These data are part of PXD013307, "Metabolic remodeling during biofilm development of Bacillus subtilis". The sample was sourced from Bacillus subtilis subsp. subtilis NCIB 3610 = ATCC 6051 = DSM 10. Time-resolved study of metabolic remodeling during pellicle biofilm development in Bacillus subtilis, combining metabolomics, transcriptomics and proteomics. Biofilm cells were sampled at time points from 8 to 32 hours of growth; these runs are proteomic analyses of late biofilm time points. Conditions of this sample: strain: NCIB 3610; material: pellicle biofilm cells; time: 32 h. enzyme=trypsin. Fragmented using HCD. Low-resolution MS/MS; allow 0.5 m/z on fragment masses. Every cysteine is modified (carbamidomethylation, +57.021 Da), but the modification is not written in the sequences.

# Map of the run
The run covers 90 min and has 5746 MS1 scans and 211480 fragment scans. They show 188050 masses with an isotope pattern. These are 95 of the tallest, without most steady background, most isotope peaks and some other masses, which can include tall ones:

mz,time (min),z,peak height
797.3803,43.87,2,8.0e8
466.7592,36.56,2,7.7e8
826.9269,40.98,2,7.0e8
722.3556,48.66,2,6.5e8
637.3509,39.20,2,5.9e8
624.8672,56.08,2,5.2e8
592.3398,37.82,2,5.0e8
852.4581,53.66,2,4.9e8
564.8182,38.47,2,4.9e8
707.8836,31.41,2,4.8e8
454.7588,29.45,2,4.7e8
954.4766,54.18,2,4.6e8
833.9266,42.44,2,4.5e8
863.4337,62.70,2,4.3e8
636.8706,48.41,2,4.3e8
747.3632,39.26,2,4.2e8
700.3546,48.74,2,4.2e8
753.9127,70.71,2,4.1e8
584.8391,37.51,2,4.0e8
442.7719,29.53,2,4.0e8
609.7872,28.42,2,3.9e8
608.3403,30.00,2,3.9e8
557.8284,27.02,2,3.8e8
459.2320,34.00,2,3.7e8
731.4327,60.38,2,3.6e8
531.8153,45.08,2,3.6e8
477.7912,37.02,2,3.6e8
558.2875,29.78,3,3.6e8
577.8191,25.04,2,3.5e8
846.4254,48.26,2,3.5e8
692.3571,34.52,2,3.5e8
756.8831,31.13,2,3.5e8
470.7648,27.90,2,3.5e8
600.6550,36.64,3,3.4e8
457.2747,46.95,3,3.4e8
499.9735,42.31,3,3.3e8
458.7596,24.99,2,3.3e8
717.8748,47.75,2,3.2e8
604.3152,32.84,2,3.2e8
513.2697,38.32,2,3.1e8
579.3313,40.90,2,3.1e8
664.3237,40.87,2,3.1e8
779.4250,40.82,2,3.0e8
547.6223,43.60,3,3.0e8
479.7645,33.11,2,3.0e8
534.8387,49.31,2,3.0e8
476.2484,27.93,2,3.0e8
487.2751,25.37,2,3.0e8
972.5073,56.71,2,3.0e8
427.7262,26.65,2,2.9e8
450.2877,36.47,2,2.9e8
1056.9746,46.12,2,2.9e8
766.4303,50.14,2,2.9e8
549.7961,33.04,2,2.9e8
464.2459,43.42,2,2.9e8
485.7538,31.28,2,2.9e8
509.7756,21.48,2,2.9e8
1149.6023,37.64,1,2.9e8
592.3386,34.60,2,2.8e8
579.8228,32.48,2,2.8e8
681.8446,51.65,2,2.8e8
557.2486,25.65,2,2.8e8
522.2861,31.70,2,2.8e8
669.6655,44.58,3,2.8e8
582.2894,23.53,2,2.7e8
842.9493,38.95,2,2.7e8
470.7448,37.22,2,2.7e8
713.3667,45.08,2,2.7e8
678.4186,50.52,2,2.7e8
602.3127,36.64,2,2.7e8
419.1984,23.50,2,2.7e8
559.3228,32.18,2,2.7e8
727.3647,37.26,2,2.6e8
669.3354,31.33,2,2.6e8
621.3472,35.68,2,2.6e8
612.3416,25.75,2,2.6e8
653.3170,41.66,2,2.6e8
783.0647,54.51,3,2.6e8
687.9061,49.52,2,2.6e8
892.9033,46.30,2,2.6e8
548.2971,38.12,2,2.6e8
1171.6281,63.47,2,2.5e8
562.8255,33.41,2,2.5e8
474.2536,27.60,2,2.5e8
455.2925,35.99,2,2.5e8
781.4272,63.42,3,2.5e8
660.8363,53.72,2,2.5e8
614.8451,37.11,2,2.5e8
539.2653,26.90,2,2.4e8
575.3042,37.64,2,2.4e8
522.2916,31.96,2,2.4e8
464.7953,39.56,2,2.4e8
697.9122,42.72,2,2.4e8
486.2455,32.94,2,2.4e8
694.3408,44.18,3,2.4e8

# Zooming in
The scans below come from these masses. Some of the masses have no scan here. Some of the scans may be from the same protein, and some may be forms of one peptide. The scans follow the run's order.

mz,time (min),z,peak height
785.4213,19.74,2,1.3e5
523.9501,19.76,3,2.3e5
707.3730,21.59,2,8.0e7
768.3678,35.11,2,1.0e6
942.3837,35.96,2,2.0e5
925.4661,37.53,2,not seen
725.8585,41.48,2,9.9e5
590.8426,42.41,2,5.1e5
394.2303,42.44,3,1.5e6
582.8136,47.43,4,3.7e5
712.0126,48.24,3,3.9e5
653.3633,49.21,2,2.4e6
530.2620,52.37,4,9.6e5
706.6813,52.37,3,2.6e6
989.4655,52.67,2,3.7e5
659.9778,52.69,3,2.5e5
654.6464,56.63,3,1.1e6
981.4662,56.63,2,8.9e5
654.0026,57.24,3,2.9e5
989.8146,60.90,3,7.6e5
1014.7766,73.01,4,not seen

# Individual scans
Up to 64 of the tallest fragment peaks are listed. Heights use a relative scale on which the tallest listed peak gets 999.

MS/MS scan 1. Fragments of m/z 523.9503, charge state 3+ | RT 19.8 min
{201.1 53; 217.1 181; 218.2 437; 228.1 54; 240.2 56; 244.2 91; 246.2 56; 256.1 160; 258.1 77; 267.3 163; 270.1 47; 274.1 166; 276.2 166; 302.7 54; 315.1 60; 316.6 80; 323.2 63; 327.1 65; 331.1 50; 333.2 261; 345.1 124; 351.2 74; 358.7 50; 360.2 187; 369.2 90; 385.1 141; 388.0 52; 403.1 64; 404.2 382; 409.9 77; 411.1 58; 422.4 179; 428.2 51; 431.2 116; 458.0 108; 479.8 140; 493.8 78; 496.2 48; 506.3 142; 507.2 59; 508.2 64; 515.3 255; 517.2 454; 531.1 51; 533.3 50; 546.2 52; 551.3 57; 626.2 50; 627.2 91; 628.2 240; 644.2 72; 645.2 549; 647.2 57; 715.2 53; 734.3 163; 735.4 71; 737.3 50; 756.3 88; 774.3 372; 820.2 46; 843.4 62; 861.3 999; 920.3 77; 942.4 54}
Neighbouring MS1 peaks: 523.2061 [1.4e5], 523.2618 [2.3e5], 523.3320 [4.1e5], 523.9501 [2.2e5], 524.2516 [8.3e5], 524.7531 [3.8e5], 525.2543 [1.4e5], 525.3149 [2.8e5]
Interpretation: RGHVTVSVSTSGASPK
Confidence: near certain
Source protein: Precorrin-2 dehydrogenase (sirC, O34813)
Matched peaks:
m/z 244.2: y2
m/z 276.2: b5²⁺
m/z 323.2: a3
m/z 331.1: y3
m/z 333.2: b3-H2O
m/z 351.2: b3
m/z 369.2: b7²⁺
m/z 422.4: a4
m/z 533.3: b5-H2O
m/z 546.2: y6
m/z 551.3: b5
m/z 734.3: y8
m/z 735.4: y8 iso1
m/z 737.3: b7
m/z 920.3: y10

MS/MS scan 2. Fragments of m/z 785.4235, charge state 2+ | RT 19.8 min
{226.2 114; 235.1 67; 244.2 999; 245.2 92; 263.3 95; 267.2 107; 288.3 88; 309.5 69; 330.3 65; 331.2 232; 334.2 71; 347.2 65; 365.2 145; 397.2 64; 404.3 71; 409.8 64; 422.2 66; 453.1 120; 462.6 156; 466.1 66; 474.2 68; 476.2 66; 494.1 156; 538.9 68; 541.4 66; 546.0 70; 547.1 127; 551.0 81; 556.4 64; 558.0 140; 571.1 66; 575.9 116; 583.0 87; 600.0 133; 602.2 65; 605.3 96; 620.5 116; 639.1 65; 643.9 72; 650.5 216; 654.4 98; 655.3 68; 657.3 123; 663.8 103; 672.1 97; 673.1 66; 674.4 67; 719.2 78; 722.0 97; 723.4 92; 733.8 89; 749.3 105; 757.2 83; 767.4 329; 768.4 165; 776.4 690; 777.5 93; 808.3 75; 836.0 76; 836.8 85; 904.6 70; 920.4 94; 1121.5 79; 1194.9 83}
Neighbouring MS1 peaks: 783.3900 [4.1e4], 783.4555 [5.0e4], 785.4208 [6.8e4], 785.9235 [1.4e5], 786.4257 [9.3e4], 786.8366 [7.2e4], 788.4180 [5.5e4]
The same neutral mass as scan 1, in a different charge state and at about the same time. Recurring here: that scan's y2, y3 and y10.
Interpretation: RGHVTVSVSTSGASPK
Confidence: near certain
Source protein: Precorrin-2 dehydrogenase (sirC, O34813)
Matched peaks:
m/z 226.2: y2-H2O
m/z 244.2: y2
m/z 331.2: y3
m/z 334.2: b3-NH3
m/z 422.2: a4
m/z 620.5: b13²⁺
m/z 650.5: b6
m/z 776.4: p-H2O²⁺
m/z 920.4: y10

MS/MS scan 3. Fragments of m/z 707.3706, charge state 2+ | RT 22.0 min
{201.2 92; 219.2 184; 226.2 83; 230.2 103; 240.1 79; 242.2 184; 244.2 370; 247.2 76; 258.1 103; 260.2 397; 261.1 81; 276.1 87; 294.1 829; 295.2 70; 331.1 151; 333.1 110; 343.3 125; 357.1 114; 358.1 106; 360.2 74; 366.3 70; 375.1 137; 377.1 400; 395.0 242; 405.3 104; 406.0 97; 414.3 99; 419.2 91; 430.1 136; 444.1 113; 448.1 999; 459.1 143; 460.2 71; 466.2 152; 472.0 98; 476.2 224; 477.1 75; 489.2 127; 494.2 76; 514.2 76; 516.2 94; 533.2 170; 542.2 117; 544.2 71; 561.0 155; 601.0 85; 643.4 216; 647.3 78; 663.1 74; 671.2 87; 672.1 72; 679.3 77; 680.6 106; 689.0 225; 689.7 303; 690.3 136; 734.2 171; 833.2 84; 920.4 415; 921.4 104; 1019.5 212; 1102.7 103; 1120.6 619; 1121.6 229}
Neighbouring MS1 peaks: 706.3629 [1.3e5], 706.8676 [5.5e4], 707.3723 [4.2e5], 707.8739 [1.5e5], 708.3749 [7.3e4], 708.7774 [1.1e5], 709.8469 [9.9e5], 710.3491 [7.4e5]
Relative to scan 1, this peptide measures about 156.10 Da lighter. The peaks in common include that scan's y2, y3, y8 and y10. Moved by the same mass: that scan's b5 to 395.0 (b4 here).
Interpretation: GHVTVSVSTSGASPK
Confidence: near certain
Source protein: Precorrin-2 dehydrogenase (sirC, O34813)
Matched peaks:
m/z 226.2: y2-H2O
m/z 244.2: y2
m/z 276.1: b3-H2O
m/z 294.1: b3
m/z 331.1: y3
m/z 377.1: b4-H2O
m/z 395.0: b4
m/z 459.1: y5
m/z 466.2: a5
m/z 476.2: b5-H2O
m/z 477.1: b5-H2O iso1
m/z 494.2: b5
m/z 561.0: y12²⁺
m/z 647.3: y7
m/z 734.2: y8
m/z 833.2: y9
m/z 920.4: y10
m/z 921.4: y10 iso1
m/z 1019.5: y11
m/z 1120.6: y12
m/z 1121.6: y12 iso1

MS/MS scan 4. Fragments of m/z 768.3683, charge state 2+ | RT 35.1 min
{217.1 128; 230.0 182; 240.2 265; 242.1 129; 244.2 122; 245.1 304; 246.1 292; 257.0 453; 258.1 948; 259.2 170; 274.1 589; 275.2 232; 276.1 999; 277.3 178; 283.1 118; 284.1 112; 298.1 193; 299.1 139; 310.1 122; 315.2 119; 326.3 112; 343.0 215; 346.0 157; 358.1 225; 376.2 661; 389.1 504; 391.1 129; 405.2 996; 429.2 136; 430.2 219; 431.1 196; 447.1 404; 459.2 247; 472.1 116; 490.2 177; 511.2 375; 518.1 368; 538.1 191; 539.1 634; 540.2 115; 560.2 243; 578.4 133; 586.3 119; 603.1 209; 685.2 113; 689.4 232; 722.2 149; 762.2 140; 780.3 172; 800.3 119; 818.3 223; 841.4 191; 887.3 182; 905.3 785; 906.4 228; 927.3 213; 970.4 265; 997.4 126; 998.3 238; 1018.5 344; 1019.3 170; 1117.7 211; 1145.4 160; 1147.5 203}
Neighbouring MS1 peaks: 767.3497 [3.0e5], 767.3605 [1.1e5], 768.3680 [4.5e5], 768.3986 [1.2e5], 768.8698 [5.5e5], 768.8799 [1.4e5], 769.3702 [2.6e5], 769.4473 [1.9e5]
Interpretation: ICDELSEELATQK
Confidence: near certain
Source protein: Uncharacterized protein YhaI (yhaI, O07517)
Matched peaks:
m/z 257.0: y2-H2O
m/z 274.1: b2
m/z 358.1: y3-H2O
m/z 376.2: y3
m/z 389.1: b3
m/z 429.2: y4-H2O
m/z 430.2: y4-NH3
m/z 447.1: y4
m/z 490.2: a4
m/z 518.1: b4
m/z 560.2: y5
m/z 603.1: a5
m/z 689.4: y6
m/z 818.3: y7
m/z 905.3: y8
m/z 906.4: y8 iso1
m/z 1018.5: y9
m/z 1147.5: y10

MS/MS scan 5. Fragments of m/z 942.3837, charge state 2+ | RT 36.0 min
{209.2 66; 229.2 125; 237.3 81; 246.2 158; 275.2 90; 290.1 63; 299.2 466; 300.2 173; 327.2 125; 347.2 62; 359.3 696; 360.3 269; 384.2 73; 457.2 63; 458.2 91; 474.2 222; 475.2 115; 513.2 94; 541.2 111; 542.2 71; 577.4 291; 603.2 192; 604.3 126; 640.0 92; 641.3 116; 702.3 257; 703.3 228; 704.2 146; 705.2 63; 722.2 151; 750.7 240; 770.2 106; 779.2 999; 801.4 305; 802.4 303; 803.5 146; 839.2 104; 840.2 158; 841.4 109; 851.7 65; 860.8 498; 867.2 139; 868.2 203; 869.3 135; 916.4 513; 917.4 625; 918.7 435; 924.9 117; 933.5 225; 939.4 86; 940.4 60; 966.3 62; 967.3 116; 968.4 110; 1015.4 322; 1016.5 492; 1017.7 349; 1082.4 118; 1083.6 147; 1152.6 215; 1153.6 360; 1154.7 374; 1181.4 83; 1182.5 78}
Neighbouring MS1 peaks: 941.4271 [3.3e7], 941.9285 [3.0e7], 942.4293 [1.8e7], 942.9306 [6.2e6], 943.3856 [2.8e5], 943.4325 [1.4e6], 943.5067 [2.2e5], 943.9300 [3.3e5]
Interpretation: unknown

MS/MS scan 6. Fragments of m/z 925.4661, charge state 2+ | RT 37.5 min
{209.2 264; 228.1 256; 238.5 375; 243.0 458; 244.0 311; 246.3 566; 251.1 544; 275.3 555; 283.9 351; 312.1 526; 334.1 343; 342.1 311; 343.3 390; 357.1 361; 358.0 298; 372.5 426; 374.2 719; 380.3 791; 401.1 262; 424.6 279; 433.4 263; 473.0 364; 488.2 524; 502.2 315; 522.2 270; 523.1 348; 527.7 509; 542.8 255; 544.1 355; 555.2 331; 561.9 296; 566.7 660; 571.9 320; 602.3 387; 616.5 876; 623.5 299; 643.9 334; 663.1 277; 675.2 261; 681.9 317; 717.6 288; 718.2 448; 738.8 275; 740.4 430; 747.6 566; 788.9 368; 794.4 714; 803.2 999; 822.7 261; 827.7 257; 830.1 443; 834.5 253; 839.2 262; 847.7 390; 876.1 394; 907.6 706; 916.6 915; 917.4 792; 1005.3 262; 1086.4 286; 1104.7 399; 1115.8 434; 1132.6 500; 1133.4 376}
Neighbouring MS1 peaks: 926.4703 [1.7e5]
Interpretation: unassigned

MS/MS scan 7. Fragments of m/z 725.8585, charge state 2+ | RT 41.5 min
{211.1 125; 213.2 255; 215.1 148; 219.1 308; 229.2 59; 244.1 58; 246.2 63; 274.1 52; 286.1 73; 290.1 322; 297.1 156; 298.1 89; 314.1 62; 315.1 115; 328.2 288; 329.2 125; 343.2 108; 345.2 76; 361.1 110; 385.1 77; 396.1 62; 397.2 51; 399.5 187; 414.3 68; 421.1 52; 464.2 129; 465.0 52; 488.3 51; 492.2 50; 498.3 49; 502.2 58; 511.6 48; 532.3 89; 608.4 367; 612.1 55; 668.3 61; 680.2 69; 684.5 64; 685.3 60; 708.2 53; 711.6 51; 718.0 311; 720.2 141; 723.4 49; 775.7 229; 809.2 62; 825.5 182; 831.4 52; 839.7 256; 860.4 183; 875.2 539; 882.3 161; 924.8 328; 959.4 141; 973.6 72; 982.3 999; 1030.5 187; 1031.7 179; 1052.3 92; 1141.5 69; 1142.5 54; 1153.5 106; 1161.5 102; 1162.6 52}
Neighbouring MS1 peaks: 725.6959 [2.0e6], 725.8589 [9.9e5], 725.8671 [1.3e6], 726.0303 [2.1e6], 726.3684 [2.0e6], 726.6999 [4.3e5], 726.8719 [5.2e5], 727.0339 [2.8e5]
Interpretation: no peptide assigned

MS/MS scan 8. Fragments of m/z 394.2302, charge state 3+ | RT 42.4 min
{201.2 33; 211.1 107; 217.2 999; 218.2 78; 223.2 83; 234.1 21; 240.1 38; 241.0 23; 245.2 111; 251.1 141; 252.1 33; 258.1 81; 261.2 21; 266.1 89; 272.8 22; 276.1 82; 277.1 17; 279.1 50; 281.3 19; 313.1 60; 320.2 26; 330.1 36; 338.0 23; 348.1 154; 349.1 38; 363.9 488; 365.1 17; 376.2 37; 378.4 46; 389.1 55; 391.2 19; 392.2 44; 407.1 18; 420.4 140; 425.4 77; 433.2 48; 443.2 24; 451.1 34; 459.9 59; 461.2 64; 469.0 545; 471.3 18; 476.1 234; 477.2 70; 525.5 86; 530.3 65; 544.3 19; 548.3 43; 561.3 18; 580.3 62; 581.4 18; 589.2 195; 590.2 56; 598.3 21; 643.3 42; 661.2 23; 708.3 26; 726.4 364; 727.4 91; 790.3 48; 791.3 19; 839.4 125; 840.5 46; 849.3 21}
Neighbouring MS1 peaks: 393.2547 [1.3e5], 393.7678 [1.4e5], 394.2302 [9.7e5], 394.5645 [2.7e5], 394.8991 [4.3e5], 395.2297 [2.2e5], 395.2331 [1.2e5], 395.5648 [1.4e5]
Interpretation: MLPLHISLEK
Confidence: near certain
Source protein: Precorrin-2 dehydrogenase (sirC, O34813)
Matched peaks:
m/z 217.2: a2
m/z 245.2: b2
m/z 258.1: y2-H2O
m/z 276.1: y2
m/z 363.9: y6²⁺
m/z 389.1: y3
m/z 420.4: y7²⁺
m/z 469.0: y8²⁺
m/z 476.1: y4
m/z 477.2: y4 iso1
m/z 525.5: y9²⁺
m/z 589.2: y5
m/z 590.2: y5 iso1
m/z 726.4: y6
m/z 727.4: y6 iso1
m/z 839.4: y7
m/z 840.5: y7 iso1

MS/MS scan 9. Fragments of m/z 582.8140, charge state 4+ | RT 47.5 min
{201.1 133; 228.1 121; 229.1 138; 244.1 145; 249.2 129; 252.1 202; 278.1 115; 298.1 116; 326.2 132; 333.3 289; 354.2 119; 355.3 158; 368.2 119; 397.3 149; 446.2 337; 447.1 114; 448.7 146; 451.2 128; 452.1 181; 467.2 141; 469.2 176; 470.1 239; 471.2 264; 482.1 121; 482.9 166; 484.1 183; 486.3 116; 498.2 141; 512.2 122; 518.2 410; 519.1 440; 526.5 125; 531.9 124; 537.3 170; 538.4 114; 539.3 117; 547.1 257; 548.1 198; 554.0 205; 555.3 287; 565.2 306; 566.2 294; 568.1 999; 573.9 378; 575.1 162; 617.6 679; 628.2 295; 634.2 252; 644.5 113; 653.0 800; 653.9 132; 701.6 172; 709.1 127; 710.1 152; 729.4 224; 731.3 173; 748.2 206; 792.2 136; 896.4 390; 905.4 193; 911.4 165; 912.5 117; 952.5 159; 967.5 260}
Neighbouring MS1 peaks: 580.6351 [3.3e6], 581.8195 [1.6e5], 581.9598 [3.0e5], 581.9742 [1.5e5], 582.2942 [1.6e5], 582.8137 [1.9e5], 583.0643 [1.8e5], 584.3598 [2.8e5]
Interpretation: LAEHRDLEAVVAIYNSTIASR
Confidence: near certain
Source protein: Putative phosphinothricin acetyltransferase YwnH (ywnH, P71043)
Matched peaks:
m/z 333.3: y3
m/z 446.2: y4
m/z 447.1: y4 iso1
m/z 451.2: b4
m/z 482.9: b8²⁺
m/z 518.2: b9²⁺
m/z 547.1: y5
m/z 568.1: b10²⁺
m/z 617.6: b11²⁺
m/z 634.2: y6
m/z 653.0: b12²⁺
m/z 748.2: y7
m/z 911.4: y8
m/z 912.5: y8 iso1

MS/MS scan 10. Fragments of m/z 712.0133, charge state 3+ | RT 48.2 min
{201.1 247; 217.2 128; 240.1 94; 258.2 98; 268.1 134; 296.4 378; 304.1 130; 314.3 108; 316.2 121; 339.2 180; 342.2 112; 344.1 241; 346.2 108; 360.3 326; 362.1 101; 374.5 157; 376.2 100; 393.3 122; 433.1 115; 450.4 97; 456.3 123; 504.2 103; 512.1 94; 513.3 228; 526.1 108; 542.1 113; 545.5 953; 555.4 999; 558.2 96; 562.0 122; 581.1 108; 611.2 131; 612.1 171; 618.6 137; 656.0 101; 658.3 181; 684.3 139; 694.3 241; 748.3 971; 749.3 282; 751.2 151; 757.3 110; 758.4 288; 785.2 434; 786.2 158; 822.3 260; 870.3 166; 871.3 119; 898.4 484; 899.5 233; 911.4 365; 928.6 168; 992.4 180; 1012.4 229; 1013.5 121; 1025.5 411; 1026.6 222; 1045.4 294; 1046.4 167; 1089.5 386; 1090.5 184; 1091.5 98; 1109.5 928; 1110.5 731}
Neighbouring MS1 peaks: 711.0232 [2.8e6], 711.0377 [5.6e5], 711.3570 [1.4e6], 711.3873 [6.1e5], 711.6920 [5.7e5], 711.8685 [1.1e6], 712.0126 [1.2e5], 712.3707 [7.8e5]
Interpretation: HGFAEWGLFPGIAEM[Oxidation]DGKR
Confidence: near certain
Source protein: Putative phosphinothricin acetyltransferase YwnH (ywnH, P71043)
Matched peaks:
m/z 342.2: b3
m/z 360.3: y3
m/z 376.2: y6²⁺
m/z 393.3: b7²⁺
m/z 542.1: b5
m/z 545.5: y10²⁺
m/z 751.2: y6
m/z 757.3: a7 or b14²⁺
m/z 785.2: b7
m/z 786.2: b7 iso1
m/z 822.3: y7
m/z 898.4: b8
m/z 899.5: b8 iso1
m/z 992.4: y9
m/z 1045.4: b9
m/z 1046.4: b9 iso1
m/z 1089.5: y10
m/z 1090.5: y10 iso1

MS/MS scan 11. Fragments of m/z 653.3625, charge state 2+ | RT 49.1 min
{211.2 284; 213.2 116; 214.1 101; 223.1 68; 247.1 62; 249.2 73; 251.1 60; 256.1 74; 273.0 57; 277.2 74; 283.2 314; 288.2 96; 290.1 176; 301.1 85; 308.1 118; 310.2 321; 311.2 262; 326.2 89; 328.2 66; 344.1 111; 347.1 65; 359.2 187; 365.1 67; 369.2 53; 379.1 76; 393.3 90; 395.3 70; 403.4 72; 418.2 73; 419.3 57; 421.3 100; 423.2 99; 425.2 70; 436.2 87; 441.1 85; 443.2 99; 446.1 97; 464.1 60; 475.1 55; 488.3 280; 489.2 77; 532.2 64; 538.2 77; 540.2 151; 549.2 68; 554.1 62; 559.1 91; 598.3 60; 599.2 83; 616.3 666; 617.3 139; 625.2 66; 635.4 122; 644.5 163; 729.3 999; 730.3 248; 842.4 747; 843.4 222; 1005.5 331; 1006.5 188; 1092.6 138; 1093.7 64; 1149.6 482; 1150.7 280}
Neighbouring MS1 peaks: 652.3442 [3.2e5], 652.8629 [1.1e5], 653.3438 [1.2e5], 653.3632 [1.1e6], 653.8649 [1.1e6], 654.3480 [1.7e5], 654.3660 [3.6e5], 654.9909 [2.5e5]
Interpretation: GVGSYLLQEALR
Confidence: near certain
Source protein: Putative phosphinothricin acetyltransferase YwnH (ywnH, P71043)
Matched peaks:
m/z 214.1: b3
m/z 283.2: b4-H2O
m/z 288.2: y2
m/z 301.1: b4
m/z 359.2: y3
m/z 365.1: y6²⁺
m/z 436.2: a5
m/z 446.1: b5-H2O
m/z 464.1: b5
m/z 488.3: y4
m/z 489.2: y4 iso1
m/z 549.2: a6
m/z 598.3: y5-H2O
m/z 599.2: y5-NH3
m/z 616.3: y5
m/z 617.3: y5 iso1
m/z 644.5: p-H2O²⁺
m/z 729.3: y6
m/z 730.3: y6 iso1
m/z 842.4: y7
m/z 843.4: y7 iso1
m/z 1005.5: y8
m/z 1006.5: y8 iso1
m/z 1092.6: y9
m/z 1093.7: y9 iso1
m/z 1149.6: y10
m/z 1150.7: y10 iso1

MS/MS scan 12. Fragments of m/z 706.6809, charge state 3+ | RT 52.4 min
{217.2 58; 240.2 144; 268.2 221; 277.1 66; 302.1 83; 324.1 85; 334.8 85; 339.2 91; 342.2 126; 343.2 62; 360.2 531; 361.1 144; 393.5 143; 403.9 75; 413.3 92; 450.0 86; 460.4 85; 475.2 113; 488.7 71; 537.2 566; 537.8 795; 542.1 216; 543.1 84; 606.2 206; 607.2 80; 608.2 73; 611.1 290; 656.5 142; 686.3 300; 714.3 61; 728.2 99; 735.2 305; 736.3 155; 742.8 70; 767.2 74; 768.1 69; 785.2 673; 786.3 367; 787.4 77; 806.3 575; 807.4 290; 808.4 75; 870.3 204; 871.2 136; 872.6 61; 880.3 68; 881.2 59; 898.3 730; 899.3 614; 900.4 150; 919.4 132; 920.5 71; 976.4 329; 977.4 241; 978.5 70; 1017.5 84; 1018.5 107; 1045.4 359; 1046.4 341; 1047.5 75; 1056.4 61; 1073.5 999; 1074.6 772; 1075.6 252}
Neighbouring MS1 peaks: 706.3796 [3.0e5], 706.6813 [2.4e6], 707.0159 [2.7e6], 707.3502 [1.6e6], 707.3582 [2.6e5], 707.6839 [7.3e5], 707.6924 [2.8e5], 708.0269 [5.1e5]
Compared with scan 10, the neutral mass is about 16.00 Da lighter. Recurring here: that scan's b5, b7, b7²⁺, b8, b9 and y3. Shifted by that mass, divided by the ion's charge: that scan's y6 to 735.2, y7 to 806.3, y9 to 976.4, y10 to 1073.5, y10²⁺ to 537.2.
Interpretation: HGFAEWGLFPGIAEMDGKR
Confidence: near certain
Source protein: Putative phosphinothricin acetyltransferase YwnH (ywnH, P71043)
Matched peaks:
m/z 324.1: b3-H2O
m/z 342.2: b3 or y3-H2O
m/z 360.2: y3
m/z 361.1: y3 iso1
m/z 393.5: b7²⁺
m/z 403.9: y7²⁺
m/z 413.3: b4
m/z 450.0: b8²⁺
m/z 460.4: y8²⁺
m/z 475.2: y4
m/z 488.7: y9²⁺
m/z 537.2: y10²⁺
m/z 542.1: b5
m/z 543.1: b5 iso1
m/z 606.2: y5
m/z 607.2: y5 iso1
m/z 611.1: y11²⁺
m/z 728.2: b6
m/z 735.2: y6
m/z 736.3: y6 iso1
m/z 785.2: b7
m/z 786.3: b7 iso1
m/z 806.3: y7
m/z 807.4: y7 iso1
m/z 898.3: b8
m/z 919.4: y8
m/z 920.5: y8 iso1
m/z 976.4: y9
m/z 977.4: y9 iso1
m/z 1045.4: b9
m/z 1056.4: y10-NH3
m/z 1073.5: y10
m/z 1074.6: y10 iso1

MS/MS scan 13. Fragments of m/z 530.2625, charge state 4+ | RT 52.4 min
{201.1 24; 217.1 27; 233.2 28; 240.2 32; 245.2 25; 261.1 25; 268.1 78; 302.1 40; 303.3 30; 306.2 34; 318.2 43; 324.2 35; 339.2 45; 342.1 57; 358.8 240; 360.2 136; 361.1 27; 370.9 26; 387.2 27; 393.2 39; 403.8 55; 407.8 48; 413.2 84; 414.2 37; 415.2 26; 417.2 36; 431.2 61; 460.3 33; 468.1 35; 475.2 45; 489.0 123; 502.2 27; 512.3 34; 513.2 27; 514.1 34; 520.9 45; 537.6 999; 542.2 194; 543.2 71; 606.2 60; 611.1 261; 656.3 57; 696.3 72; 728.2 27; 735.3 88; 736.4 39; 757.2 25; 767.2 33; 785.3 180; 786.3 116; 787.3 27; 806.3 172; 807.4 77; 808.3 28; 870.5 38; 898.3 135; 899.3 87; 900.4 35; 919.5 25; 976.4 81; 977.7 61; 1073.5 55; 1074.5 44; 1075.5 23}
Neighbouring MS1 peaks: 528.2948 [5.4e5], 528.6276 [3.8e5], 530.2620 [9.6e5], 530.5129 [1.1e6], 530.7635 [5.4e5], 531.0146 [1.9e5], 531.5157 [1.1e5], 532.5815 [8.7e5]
The same neutral mass as scan 12, in a different charge state and at about the same time. The peaks in common include scan 12's y6, y7, y8, y9, y9²⁺, y10, y10²⁺ and y11²⁺.
Interpretation: HGFAEWGLFPGIAEMDGKR
Confidence: near certain
Source protein: Putative phosphinothricin acetyltransferase YwnH (ywnH, P71043)
Matched peaks:
m/z 342.1: b3
m/z 358.8: y10³⁺
m/z 360.2: y3
m/z 361.1: y3 iso1
m/z 413.2: b4
m/z 475.2: y4
m/z 489.0: y9²⁺
m/z 537.6: y10²⁺
m/z 542.2: b5
m/z 543.2: b5 iso1
m/z 606.2: y5
m/z 611.1: y11²⁺
m/z 728.2: b6
m/z 735.3: y6
m/z 736.4: y6 iso1
m/z 785.3: b7
m/z 786.3: b7 iso1
m/z 806.3: y7
m/z 807.4: y7 iso1
m/z 898.3: b8
m/z 899.3: b8 iso1
m/z 919.5: y8
m/z 976.4: y9
m/z 1073.5: y10
m/z 1074.5: y10 iso1

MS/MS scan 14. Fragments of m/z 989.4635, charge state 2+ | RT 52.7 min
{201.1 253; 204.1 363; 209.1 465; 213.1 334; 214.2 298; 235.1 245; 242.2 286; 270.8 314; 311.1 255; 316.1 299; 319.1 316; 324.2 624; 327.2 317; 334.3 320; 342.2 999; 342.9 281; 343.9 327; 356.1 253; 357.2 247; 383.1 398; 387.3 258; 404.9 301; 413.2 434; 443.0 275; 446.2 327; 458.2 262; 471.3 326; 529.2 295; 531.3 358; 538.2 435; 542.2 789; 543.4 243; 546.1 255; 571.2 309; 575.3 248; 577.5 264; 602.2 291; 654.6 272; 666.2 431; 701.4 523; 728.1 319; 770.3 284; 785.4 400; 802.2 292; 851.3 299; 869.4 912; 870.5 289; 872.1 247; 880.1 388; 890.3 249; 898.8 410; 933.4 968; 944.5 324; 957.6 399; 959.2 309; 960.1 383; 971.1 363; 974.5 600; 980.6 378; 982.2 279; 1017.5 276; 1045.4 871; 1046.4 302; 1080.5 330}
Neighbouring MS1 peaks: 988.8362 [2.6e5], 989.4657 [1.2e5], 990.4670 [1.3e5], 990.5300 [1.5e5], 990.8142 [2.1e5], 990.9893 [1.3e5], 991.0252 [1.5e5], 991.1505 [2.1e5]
Relative to scan 10, this peptide measures about 156.11 Da lighter. Shared peaks include that scan's b3, b5 and b7. Shifted by that mass: that scan's y3 to 204.1 (y2 here), y7 to 666.2 (y6 here), y10 to 933.4 (y9 here).
Interpretation: HGFAEWGLFPGIAEM[Oxidation]DGK
Confidence: near certain
Source protein: Putative phosphinothricin acetyltransferase YwnH (ywnH, P71043)
Matched peaks:
m/z 204.1: y2
m/z 319.1: y3
m/z 342.2: b3
m/z 413.2: b4
m/z 458.2: y9-H2O²⁺
m/z 542.2: b5
m/z 666.2: y6
m/z 785.4: b7
m/z 933.4: y9
m/z 980.6: p-H2O²⁺
m/z 1017.5: a9
m/z 1080.5: y10

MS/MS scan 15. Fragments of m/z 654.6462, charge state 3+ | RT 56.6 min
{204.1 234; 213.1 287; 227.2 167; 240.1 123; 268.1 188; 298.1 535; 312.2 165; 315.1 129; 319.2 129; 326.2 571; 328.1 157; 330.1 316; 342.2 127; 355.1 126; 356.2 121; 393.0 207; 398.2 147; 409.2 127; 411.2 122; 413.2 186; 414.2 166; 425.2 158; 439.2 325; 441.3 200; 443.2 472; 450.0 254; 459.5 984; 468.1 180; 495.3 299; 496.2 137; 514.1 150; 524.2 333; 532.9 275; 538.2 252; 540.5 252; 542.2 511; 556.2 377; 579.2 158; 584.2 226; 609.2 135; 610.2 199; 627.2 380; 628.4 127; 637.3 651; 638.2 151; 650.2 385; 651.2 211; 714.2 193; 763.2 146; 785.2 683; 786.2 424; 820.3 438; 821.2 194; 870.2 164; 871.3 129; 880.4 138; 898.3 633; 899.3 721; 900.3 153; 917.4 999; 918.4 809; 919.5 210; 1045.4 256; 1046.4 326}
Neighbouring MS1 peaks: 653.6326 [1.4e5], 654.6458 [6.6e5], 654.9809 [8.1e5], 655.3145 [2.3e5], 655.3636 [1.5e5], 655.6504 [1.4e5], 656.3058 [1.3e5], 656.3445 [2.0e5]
Relative to scan 14, the neutral mass is about 16.00 Da lighter. The peaks in common include that scan's b3, b4, b5, b7, y2 and y3. Shifted by that mass: scan 14's y6 to 650.2, y9 to 917.4.
Interpretation: HGFAEWGLFPGIAEMDGK
Confidence: near certain
Source protein: Putative phosphinothricin acetyltransferase YwnH (ywnH, P71043)
Matched peaks:
m/z 204.1: y2
m/z 319.2: y3
m/z 342.2: b3
m/z 393.0: b7²⁺
m/z 413.2: b4
m/z 450.0: y4
m/z 459.5: y9²⁺
m/z 532.9: y10²⁺
m/z 542.2: b5
m/z 579.2: y5
m/z 650.2: y6
m/z 651.2: y6 iso1
m/z 763.2: y7
m/z 785.2: b7
m/z 786.2: b7 iso1
m/z 820.3: y8
m/z 821.2: y8 iso1
m/z 880.4: b8-H2O or b16²⁺
m/z 898.3: b8
m/z 917.4: y9
m/z 1045.4: b9

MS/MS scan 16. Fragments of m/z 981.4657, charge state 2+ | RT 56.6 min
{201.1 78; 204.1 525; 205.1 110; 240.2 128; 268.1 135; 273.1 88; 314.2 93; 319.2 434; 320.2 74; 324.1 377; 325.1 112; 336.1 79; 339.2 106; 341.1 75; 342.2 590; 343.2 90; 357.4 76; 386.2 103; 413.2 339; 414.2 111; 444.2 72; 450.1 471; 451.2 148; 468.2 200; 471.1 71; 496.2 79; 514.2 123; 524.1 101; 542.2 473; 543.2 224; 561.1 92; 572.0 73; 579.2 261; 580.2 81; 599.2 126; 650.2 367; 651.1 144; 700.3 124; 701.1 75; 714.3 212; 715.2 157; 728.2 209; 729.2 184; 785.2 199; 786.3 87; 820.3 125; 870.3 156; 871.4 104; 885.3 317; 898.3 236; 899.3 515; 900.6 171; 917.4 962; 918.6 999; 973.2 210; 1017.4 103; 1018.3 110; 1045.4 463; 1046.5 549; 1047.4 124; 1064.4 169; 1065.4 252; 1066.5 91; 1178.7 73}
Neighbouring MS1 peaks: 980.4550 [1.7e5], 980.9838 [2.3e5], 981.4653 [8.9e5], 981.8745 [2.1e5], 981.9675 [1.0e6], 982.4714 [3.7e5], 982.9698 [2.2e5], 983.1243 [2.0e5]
The same neutral mass as scan 15, at another charge and at about the same time. Shared peaks include that scan's b9, y2, y3, y4, y5, y6, y8 and y9.
Interpretation: HGFAEWGLFPGIAEMDGK
Confidence: near certain
Source protein: Putative phosphinothricin acetyltransferase YwnH (ywnH, P71043)
Matched peaks:
m/z 204.1: y2
m/z 314.2: a3
m/z 319.2: y3
m/z 324.1: b3-H2O
m/z 342.2: b3
m/z 413.2: b4
m/z 414.2: b4 iso1
m/z 450.1: y4
m/z 451.2: y4 iso1
m/z 514.2: a5
m/z 542.2: b5
m/z 543.2: b5 iso1
m/z 572.0: b10²⁺
m/z 579.2: y5
m/z 580.2: y5 iso1
m/z 650.2: y6
m/z 651.1: y6 iso1
m/z 700.3: a6
m/z 728.2: b6
m/z 785.2: b7
m/z 786.3: b7 iso1
m/z 820.3: y8
m/z 870.3: a8
m/z 898.3: b8
m/z 917.4: y9
m/z 1017.4: a9
m/z 1045.4: b9
m/z 1064.4: y10

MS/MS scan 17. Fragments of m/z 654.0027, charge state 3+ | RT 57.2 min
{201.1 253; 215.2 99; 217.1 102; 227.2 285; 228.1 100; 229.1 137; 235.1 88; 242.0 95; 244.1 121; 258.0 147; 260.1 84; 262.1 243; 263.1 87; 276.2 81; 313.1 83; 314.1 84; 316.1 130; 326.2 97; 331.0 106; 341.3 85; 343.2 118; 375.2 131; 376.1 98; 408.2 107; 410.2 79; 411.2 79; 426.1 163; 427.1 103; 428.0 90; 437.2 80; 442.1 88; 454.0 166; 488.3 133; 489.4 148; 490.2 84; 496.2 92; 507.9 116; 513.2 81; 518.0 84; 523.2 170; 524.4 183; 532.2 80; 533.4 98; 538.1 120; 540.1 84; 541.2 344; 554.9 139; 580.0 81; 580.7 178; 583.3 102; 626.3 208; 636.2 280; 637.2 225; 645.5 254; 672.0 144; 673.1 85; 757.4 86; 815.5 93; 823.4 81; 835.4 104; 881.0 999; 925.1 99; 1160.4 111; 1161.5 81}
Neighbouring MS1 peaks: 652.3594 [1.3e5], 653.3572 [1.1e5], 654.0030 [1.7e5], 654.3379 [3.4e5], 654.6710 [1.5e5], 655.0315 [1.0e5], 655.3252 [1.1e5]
Interpretation: TVDMDRYPFYALLIDK
Confidence: near certain
Source protein: Uncharacterized protein YhaI (yhaI, O07517)
Matched peaks:
m/z 201.1: b2
m/z 244.1: y2-H2O
m/z 262.1: y2
m/z 316.1: b3
m/z 375.2: y3
m/z 488.3: y4
m/z 583.3: y5-H2O
m/z 757.4: y12²⁺
m/z 823.4: y13²⁺
m/z 835.4: y7

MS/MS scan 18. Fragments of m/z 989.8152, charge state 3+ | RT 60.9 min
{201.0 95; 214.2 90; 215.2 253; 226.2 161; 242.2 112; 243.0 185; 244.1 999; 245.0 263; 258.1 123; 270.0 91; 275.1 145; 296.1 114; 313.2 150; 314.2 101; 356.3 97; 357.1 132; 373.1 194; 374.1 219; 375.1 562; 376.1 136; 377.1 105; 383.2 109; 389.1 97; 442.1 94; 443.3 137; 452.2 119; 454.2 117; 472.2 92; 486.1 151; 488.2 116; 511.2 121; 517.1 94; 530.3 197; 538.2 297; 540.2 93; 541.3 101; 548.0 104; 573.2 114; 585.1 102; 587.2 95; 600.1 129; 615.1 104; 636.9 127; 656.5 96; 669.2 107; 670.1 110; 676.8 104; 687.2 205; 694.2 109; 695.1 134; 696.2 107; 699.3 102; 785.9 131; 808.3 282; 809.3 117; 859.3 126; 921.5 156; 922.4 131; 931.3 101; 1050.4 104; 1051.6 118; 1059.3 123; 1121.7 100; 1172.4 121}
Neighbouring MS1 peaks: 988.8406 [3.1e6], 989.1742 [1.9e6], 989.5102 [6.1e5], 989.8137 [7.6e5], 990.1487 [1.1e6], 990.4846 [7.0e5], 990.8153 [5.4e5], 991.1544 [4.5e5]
Interpretation: EIAQSASPFQLVNCVSDAELGNVYMPK
Confidence: near certain
Source protein: Precorrin-2 dehydrogenase (sirC, O34813)
Matched peaks:
m/z 243.0: b2
m/z 244.1: y2
m/z 357.1: y3-H2O
m/z 375.1: y3
m/z 376.1: y3 iso1
m/z 442.1: b4
m/z 511.2: b5-H2O
m/z 538.2: y4
m/z 669.2: b7-H2O
m/z 687.2: b7
m/z 808.3: y7
m/z 809.3: y7 iso1
m/z 921.5: y8
m/z 931.3: b9
m/z 1050.4: y9
m/z 1059.3: b10
m/z 1172.4: b11

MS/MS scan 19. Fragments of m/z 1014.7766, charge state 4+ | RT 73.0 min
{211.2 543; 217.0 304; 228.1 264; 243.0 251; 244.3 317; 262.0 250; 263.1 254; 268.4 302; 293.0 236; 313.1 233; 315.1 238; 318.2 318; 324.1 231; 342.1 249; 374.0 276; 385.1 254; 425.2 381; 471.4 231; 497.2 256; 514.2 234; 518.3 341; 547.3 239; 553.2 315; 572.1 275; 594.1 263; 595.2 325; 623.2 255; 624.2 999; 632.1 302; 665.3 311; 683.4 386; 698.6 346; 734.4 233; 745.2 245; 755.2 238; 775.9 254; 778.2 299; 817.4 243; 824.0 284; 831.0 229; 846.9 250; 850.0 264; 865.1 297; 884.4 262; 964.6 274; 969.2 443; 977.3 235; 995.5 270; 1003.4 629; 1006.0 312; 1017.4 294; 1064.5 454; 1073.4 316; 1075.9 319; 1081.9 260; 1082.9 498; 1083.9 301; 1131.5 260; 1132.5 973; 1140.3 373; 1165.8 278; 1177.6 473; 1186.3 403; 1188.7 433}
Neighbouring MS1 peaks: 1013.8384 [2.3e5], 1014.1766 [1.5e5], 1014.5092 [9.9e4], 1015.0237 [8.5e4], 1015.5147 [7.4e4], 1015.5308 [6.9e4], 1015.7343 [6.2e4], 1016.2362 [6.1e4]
Interpretation: unknown

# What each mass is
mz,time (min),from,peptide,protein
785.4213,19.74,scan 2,RGHVTVSVSTSGASPK,sirC
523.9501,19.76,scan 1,RGHVTVSVSTSGASPK,sirC
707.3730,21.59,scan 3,GHVTVSVSTSGASPK,sirC
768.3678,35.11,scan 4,ICDELSEELATQK,yhaI
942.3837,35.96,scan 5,no label,-
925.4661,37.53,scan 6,no label,-
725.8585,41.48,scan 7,no label,-
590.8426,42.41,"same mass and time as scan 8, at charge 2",MLPLHISLEK,sirC
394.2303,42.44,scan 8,MLPLHISLEK,sirC
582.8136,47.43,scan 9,LAEHRDLEAVVAIYNSTIASR,ywnH
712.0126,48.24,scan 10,HGFAEWGLFPGIAEM[Oxidation]DGKR,ywnH
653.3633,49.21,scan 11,GVGSYLLQEALR,ywnH
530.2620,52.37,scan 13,HGFAEWGLFPGIAEMDGKR,ywnH
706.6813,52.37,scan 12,HGFAEWGLFPGIAEMDGKR,ywnH
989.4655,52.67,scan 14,HGFAEWGLFPGIAEM[Oxidation]DGK,ywnH
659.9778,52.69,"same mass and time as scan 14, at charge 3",HGFAEWGLFPGIAEM[Oxidation]DGK,ywnH
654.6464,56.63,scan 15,HGFAEWGLFPGIAEMDGK,ywnH
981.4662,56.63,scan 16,HGFAEWGLFPGIAEMDGK,ywnH
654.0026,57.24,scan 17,TVDMDRYPFYALLIDK,yhaI
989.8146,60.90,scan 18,EIAQSASPFQLVNCVSDAELGNVYMPK,sirC
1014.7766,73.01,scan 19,no label,-

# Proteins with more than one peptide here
- Scans 1, 2, 3, 8 and 18: 4 peptides of Precorrin-2 dehydrogenase (sirC, O34813). These scans cover residues 1-10, 86-112 and 116-131 of its 162 residues.
- Scans 4 and 17: 2 peptides of Uncharacterized protein YhaI (yhaI, O07517). These scans cover residues 21-36 and 49-61 of its 113 residues.
- Scans 9, 10, 11, 12, 13, 14, 15 and 16: 4 peptides of Putative phosphinothricin acetyltransferase YwnH (ywnH, P71043). These scans cover residues 5-25, 95-106 and 134-152 of its 163 residues.